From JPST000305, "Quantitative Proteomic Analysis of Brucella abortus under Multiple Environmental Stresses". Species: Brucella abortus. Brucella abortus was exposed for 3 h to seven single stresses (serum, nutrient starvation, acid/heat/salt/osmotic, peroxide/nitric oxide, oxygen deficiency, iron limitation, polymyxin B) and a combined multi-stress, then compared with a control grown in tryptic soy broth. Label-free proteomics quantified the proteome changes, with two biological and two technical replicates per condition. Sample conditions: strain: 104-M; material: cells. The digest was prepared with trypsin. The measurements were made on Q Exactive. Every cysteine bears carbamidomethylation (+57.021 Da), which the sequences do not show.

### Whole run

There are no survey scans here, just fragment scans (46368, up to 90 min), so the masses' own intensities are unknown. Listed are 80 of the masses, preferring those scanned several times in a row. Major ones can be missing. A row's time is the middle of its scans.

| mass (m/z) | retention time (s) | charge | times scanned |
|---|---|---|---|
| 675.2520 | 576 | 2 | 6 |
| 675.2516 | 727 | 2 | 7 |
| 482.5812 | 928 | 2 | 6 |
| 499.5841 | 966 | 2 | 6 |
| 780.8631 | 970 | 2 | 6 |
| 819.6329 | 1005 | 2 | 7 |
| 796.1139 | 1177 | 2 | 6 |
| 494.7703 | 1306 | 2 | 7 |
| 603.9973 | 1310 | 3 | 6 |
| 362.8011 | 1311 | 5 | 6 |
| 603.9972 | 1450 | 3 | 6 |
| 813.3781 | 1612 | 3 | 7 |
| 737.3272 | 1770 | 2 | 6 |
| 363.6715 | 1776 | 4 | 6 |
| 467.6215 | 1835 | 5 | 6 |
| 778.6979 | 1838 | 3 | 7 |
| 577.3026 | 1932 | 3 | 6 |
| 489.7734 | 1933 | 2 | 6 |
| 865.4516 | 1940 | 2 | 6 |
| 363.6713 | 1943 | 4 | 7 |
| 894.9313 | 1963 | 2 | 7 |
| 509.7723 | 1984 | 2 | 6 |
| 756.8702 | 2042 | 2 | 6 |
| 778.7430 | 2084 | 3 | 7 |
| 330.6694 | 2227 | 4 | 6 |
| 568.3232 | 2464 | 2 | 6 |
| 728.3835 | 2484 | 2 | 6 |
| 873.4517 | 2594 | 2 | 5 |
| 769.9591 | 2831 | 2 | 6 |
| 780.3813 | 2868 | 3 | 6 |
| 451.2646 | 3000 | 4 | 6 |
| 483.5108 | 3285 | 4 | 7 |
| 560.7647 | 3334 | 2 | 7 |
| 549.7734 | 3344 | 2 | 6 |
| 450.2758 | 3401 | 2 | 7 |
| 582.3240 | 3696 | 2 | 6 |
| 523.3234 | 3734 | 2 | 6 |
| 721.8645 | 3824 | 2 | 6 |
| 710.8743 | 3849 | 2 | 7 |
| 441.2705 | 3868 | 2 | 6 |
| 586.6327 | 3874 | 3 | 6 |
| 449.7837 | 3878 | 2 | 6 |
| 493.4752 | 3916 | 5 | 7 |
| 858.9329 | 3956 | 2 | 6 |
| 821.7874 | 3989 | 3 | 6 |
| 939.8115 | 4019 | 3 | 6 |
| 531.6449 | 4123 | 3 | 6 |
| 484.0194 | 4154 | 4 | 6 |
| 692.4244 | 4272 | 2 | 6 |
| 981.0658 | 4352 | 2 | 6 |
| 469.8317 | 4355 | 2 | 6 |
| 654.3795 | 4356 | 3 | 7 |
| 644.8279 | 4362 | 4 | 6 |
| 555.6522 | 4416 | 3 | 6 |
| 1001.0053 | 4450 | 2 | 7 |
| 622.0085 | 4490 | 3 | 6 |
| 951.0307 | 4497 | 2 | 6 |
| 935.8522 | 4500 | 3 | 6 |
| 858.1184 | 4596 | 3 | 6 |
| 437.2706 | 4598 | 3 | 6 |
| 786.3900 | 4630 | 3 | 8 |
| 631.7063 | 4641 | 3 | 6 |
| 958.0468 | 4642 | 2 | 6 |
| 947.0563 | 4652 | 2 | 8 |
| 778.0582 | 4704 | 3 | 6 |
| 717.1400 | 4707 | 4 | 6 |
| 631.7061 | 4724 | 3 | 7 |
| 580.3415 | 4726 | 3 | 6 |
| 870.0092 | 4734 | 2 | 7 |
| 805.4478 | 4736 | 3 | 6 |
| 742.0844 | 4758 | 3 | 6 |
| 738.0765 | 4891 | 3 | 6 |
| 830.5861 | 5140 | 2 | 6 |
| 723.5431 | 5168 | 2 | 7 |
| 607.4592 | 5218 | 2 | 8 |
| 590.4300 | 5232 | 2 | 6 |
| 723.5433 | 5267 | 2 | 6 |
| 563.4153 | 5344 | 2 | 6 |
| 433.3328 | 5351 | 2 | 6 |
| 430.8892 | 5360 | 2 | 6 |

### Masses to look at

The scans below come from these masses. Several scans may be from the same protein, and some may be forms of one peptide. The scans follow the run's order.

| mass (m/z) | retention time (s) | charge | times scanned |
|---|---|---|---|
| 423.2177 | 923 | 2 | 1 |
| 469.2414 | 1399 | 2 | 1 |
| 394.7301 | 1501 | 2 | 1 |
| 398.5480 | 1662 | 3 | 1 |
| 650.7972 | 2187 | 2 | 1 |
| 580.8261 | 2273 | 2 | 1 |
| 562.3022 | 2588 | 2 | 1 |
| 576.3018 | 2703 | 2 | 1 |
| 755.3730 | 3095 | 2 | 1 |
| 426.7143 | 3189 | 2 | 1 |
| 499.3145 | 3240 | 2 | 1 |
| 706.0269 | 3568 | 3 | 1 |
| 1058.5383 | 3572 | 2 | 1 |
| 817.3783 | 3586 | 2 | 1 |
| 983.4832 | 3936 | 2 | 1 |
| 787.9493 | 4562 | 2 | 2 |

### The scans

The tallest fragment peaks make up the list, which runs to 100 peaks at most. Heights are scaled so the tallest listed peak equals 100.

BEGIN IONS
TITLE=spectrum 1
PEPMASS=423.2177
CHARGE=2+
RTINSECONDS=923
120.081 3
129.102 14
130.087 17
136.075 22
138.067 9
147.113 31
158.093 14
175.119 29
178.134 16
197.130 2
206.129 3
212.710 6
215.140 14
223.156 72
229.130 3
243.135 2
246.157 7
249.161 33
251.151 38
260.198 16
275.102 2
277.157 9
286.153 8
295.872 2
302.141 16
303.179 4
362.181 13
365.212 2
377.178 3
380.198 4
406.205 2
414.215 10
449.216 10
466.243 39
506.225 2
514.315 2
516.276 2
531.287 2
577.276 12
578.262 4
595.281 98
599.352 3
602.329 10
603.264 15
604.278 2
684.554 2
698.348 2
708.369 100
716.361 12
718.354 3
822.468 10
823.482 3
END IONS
Best hit: HLEYGAR, 0.99
From: Transcriptional regulator, GntR family (BruAb2_0023, Q57A59)
Interpreted peaks: {"136.075": "immonium Y", "158.093": "y1-NH3", "175.119": "y1", "215.140": "internal-LE-CO", "223.156": "a2", "229.130": "y2-NH3", "243.135": "internal-LE", "246.157": "y2", "251.151": "b2", "286.153": "y3-NH3", "303.179": "y3", "362.181": "b3-H2O", "380.198": "b3", "414.215": "parent-H2O²⁺", "449.216": "y4-NH3", "466.243": "y4", "577.276": "y5-H2O", "578.262": "y5-NH3", "595.281": "y5", "708.369": "y6"}

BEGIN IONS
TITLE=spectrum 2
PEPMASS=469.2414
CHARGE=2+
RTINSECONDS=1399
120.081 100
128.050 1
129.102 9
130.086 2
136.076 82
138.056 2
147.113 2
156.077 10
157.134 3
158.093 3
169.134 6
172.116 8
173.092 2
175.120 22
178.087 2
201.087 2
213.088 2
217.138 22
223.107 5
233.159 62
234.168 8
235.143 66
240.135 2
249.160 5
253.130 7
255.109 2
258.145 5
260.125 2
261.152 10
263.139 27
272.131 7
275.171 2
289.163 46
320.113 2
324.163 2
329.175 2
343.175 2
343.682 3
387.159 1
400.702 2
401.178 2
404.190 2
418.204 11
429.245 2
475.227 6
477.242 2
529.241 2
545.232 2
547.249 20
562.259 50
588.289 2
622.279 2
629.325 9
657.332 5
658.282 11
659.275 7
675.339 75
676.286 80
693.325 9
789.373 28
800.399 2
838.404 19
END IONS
Best hit: VYLSADNR, 0.99
From: Transcriptional regulator, GntR family (BruAb2_0023, Q57A59)
Interpreted peaks: {"136.076": "immonium Y", "158.093": "y1-NH3", "175.120": "y1", "235.143": "a2", "263.139": "b2", "289.163": "y2", "387.159": "y3-NH3", "404.190": "y3", "475.227": "y4", "545.232": "y5-NH3", "562.259": "y5", "657.332": "y6-H2O", "675.339": "y6", "838.404": "y7"}
Probably mixed in: FLEENER/2 at m/z 468.73, with y3 418.204, y4 547.249, y5 676.286, y6 789.373

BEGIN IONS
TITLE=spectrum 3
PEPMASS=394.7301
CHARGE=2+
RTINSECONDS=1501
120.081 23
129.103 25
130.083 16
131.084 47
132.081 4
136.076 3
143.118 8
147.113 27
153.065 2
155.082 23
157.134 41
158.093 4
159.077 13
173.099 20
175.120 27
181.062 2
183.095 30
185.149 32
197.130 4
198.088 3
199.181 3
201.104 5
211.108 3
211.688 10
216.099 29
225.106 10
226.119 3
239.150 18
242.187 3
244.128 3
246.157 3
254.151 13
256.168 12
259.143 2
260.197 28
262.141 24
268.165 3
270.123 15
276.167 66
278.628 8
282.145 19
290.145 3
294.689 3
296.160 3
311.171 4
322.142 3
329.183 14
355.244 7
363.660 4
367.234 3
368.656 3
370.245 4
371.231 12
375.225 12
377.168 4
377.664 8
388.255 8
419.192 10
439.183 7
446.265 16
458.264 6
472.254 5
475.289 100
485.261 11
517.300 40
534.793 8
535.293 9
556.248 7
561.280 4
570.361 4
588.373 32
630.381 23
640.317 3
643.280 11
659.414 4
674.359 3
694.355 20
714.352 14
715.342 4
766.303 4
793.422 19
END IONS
Best hit: EALSQLK, 0.98
From: Transcriptional regulator, GntR family (BruAb2_0023, Q57A59)
Interpreted peaks: {"129.103": "y1-H2O", "147.113": "y1", "242.187": "y2-H2O", "260.197": "y2", "294.689": "y5²⁺", "296.160": "b3-H2O", "311.171": "internal-LSQ-H2O", "329.183": "internal-LSQ", "370.245": "y3-H2O", "371.231": "y3-NH3", "388.255": "y3", "458.264": "y4-NH3", "475.289": "y4", "570.361": "y5-H2O", "588.373": "y5", "659.414": "y6"}

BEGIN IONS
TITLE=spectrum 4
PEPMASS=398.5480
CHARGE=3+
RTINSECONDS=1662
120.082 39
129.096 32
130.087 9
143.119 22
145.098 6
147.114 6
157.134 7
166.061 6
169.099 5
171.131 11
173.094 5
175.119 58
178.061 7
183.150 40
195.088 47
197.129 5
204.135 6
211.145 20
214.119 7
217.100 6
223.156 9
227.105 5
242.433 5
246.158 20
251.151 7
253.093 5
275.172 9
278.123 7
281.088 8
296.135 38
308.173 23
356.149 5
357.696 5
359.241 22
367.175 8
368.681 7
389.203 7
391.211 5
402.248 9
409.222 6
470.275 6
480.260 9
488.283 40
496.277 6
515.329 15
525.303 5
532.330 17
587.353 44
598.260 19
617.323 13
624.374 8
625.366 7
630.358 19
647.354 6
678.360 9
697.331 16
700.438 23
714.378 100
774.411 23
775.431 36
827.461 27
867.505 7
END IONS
Best hit: ATGHLPEEIAR, 0.99
From: Transcriptional regulator, GntR family (BruAb2_0023, Q57A59)
Interpreted peaks: {"145.098": "a2", "173.094": "b2", "175.119": "y1", "246.158": "y2", "278.123": "internal-TGH-H2O", "296.135": "internal-TGH", "308.173": "internal-GHL", "356.149": "internal-PEE", "357.696": "y6²⁺", "359.241": "y3", "367.175": "b4", "409.222": "internal-TGHL", "470.275": "y4-H2O", "480.260": "b5", "488.283": "y4", "617.323": "y5", "714.378": "y6", "827.461": "y7"}

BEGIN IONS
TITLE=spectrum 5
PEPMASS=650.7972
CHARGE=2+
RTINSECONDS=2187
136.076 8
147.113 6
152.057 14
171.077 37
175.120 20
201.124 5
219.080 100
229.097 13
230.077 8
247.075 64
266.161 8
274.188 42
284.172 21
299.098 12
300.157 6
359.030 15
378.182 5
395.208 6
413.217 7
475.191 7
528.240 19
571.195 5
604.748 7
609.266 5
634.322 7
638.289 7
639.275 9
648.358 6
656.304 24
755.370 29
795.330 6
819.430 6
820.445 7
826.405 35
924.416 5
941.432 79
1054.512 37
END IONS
Best hit: DMLDAVQDEHK, 0.99
From: Transcriptional regulator, GntR family (BruAb2_0023, Q57A59)
Interpreted peaks: {"147.113": "y1", "219.080": "a2", "247.075": "b2", "266.161": "y2-H2O", "284.172": "y2", "300.157": "internal-LDA", "378.182": "y6²⁺", "395.208": "y3-H2O", "413.217": "y3", "475.191": "b4", "528.240": "y4", "638.289": "y5-H2O", "639.275": "y5-NH3", "656.304": "y5", "755.370": "y6", "826.405": "y7", "924.416": "y8-NH3", "941.432": "y8", "1054.512": "y9"}

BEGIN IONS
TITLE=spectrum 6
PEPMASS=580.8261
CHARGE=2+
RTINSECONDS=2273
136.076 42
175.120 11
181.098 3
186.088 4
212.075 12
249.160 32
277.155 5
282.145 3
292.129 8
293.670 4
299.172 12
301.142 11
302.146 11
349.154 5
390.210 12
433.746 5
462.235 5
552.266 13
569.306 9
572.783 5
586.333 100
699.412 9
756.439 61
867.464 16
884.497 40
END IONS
Best hit: LYQGLPVSQR, 0.99
From: Methyltransferase type 11 domain-containing protein (BruAb1_1962, Q57AR8)
Interpreted peaks: {"136.076": "immonium Y", "175.120": "y1", "186.088": "internal-QG", "249.160": "a2", "277.155": "b2", "292.129": "internal-YQ", "293.670": "y5²⁺", "299.172": "internal-QGL", "349.154": "internal-YQG", "390.210": "y3", "433.746": "y8-H2O²⁺", "462.235": "b4", "569.306": "y5-NH3", "586.333": "y5", "699.412": "y6", "756.439": "y7", "867.464": "y8-NH3", "884.497": "y8"}

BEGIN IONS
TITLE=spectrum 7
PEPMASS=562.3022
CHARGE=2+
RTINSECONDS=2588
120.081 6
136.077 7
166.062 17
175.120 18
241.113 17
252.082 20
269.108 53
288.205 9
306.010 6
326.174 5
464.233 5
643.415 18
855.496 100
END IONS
Best hit: MHPDIIELR, 0.99
From: Methyltransferase type 11 domain-containing protein (BruAb1_1962, Q57AR8)
Interpreted peaks: {"175.120": "y1", "241.113": "a2", "269.108": "b2", "288.205": "y2", "326.174": "internal-PDI", "643.415": "y5", "855.496": "y7"}

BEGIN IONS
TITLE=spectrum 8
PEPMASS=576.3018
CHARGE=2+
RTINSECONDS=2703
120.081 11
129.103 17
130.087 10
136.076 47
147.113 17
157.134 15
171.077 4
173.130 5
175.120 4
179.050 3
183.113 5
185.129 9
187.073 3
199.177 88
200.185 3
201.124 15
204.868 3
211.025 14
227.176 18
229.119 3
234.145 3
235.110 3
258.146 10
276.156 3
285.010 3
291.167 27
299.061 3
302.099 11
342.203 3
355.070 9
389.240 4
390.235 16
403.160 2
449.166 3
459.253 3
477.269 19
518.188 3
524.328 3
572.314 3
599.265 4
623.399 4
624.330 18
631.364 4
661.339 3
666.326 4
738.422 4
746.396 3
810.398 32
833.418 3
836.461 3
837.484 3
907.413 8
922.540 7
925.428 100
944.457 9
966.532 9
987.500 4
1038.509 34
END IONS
Best hit: ILDGEFSVGSK, 0.99
From: Transcriptional regulator, GntR family (BruAb2_0023, Q57A59)
Interpreted peaks: {"120.081": "immonium F", "129.103": "y1-H2O", "130.087": "y1-NH3", "147.113": "y1", "187.073": "internal-GE", "199.177": "a2", "201.124": "internal-LD-CO", "227.176": "b2", "229.119": "internal-LD", "234.145": "y2", "235.110": "internal-FS", "291.167": "y3", "302.099": "internal-DGE", "342.203": "b3", "390.235": "y4", "449.166": "internal-DGEF", "459.253": "y5-H2O", "477.269": "y5", "624.330": "y6", "810.398": "y8", "907.413": "y9-H2O", "925.428": "y9", "1038.509": "y10"}

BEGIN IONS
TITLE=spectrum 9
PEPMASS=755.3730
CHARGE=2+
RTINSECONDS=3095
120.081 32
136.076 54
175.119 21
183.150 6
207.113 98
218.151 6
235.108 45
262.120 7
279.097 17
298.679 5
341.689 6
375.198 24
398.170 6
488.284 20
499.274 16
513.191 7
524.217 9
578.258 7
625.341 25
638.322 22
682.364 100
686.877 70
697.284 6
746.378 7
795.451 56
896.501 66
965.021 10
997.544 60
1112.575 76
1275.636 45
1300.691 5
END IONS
Best hit: SFYDTTLGHLAER, 0.99
From: Methyltransferase type 11 domain-containing protein (BruAb1_1962, Q57AR8)
Interpreted peaks: {"120.081": "immonium F", "136.076": "immonium Y", "175.119": "y1", "207.113": "a2", "235.108": "b2", "279.097": "internal-YD", "341.689": "y6²⁺", "375.198": "y3", "398.170": "b3", "488.284": "y4", "499.274": "y9²⁺", "513.191": "b4", "625.341": "y5", "638.322": "y11²⁺", "682.364": "y6", "697.284": "b6-H2O", "746.378": "parent-H2O²⁺", "795.451": "y7", "896.501": "y8", "997.544": "y9", "1112.575": "y10", "1275.636": "y11"}

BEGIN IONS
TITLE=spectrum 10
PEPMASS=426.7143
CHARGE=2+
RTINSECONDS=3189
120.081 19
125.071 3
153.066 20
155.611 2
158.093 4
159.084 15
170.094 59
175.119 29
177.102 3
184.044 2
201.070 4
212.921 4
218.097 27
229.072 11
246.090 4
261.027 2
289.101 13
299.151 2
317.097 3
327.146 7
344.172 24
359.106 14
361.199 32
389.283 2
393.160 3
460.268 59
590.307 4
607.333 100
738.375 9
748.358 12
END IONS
Best hit: no peptide assigned

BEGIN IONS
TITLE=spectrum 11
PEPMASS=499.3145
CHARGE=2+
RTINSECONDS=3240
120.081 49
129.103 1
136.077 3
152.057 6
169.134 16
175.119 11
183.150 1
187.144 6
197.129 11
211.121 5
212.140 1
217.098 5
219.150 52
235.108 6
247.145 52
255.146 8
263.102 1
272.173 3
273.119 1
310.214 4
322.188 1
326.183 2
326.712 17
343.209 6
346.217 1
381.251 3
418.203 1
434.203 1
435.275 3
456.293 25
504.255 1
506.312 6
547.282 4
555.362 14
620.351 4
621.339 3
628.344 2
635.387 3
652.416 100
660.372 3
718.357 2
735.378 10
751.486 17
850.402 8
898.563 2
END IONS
Best hit: VFVPVLAPR, 0.99
From: Methyltransferase type 11 domain-containing protein (BruAb1_1962, Q57AR8)
Interpreted peaks: {"120.081": "immonium F", "169.134": "internal-VP-CO", "175.119": "y1", "197.129": "internal-VP", "219.150": "a2", "247.145": "b2", "255.146": "y2-NH3", "272.173": "y2", "310.214": "internal-PVL", "326.183": "y3-NH3", "326.712": "y6²⁺", "343.209": "y3", "346.217": "b3", "381.251": "internal-PVLA", "456.293": "y4", "555.362": "y5", "635.387": "y6-NH3", "652.416": "y6", "751.486": "y7"}

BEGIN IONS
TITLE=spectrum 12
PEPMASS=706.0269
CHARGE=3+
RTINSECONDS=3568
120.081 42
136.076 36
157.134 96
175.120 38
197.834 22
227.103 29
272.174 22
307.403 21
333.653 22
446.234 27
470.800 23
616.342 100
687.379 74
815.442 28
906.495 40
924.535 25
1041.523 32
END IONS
Best hit: AIYEAIELGDPEQAGIAAER, 0.90
From: Transcriptional regulator, GntR family (BruAb2_0023, Q57A59)
Interpreted peaks: {"136.076": "immonium Y", "157.134": "a2", "175.120": "y1", "227.103": "internal-PE", "446.234": "y4", "616.342": "y6", "687.379": "y7", "815.442": "y8", "1041.523": "y10"}

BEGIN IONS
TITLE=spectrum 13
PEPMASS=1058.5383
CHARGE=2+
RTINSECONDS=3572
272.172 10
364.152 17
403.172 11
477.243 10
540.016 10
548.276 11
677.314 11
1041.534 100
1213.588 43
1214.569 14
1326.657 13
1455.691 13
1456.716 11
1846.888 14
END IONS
Best hit: AIYEAIELGDPEQAGIAAER, 0.90
From: Transcriptional regulator, GntR family (BruAb2_0023, Q57A59)
Interpreted peaks: {"364.152": "internal-YEA", "477.243": "b4", "548.276": "b5", "1041.534": "y10", "1213.588": "y12", "1326.657": "y13", "1455.691": "y14"}

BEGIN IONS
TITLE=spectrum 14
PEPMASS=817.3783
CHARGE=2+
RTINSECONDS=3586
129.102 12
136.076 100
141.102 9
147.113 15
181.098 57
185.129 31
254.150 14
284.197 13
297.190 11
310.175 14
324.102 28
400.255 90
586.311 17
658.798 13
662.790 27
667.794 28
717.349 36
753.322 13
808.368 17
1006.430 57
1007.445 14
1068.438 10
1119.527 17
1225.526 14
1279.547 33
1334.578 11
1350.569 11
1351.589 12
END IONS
Best hit: not identified
Part of the spectrum fits: LAVACISSDMPQWR/2 at m/z 817.40, with b2 185.129, b3 284.197, y4 586.311, y5 717.349, y9 1119.527, y10 1279.547

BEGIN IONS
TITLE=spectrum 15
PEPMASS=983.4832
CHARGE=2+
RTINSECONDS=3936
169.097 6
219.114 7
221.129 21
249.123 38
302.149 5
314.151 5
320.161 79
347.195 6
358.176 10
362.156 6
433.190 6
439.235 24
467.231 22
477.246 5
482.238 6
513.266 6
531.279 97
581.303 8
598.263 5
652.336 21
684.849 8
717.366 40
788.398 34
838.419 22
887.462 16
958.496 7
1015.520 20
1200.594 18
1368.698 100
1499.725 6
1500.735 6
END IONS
Best hit: TFAFMPAGQGAVAWPSAEK, 0.99
From: Methyltransferase type 11 domain-containing protein (BruAb1_1962, Q57AR8)
Interpreted peaks: {"169.097": "internal-PA", "219.114": "internal-FA", "221.129": "a2", "249.123": "b2", "302.149": "b3-H2O", "320.161": "b3", "347.195": "y3", "439.235": "a4", "467.231": "b4", "482.238": "internal-PAGQGA", "513.266": "y5-H2O", "531.279": "y5", "598.263": "b5", "684.849": "y14²⁺", "717.366": "y6", "788.398": "y7", "887.462": "y8", "958.496": "y9", "1015.520": "y10", "1200.594": "y12", "1368.698": "y14", "1499.725": "y15", "1500.735": "y15 isotope"}

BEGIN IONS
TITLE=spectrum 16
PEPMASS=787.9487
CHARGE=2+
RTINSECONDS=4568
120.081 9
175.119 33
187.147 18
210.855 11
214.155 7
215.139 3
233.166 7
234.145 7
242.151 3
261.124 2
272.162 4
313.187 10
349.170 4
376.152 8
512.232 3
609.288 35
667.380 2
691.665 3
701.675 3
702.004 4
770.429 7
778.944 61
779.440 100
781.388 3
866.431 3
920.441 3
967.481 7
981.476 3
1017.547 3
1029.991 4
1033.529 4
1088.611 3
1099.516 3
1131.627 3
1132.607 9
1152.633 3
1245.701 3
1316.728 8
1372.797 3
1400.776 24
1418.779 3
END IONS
Best hit: no reliable match

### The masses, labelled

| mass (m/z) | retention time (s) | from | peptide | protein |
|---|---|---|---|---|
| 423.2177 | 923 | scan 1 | HLEYGAR | Transcriptional regulator, GntR family (Q57A59) |
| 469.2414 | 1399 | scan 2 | VYLSADNR | Transcriptional regulator, GntR family (Q57A59) |
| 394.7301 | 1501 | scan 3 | EALSQLK | Transcriptional regulator, GntR family (Q57A59) |
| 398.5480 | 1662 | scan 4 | ATGHLPEEIAR | Transcriptional regulator, GntR family (Q57A59) |
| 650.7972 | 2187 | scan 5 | DMLDAVQDEHK | Transcriptional regulator, GntR family (Q57A59) |
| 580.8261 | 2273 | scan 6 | LYQGLPVSQR | Methyltransferase type 11 domain-containing protein (Q57AR8) |
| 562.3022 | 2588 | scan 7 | MHPDIIELR | Methyltransferase type 11 domain-containing protein (Q57AR8) |
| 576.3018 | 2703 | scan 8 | ILDGEFSVGSK | Transcriptional regulator, GntR family (Q57A59) |
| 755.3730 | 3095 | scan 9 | SFYDTTLGHLAER | Methyltransferase type 11 domain-containing protein (Q57AR8) |
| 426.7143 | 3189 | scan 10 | unlabelled | - |
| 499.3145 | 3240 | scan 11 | VFVPVLAPR | Methyltransferase type 11 domain-containing protein (Q57AR8) |
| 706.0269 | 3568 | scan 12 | AIYEAIELGDPEQAGIAAER | Transcriptional regulator, GntR family (Q57A59) |
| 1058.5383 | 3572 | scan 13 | AIYEAIELGDPEQAGIAAER | Transcriptional regulator, GntR family (Q57A59) |
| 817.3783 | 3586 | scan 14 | unlabelled | - |
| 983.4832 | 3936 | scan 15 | TFAFMPAGQGAVAWPSAEK | Methyltransferase type 11 domain-containing protein (Q57AR8) |
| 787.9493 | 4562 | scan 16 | unlabelled | - |

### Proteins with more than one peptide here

- Scans 1, 2, 3, 4, 5, 8, 12 and 13: 7 peptides of Transcriptional regulator, GntR family (BruAb2_0023, Q57A59). These scans cover residues 12-22, 28-38, 58-64, 174-180, 196-226 and 237-244 of its 246 residues.
- Scans 6, 7, 9, 11 and 15: 5 peptides of Methyltransferase type 11 domain-containing protein (BruAb1_1962, Q57AR8). These scans cover residues 1-22, 60-78, 216-225 and 230-238 of its 259 residues.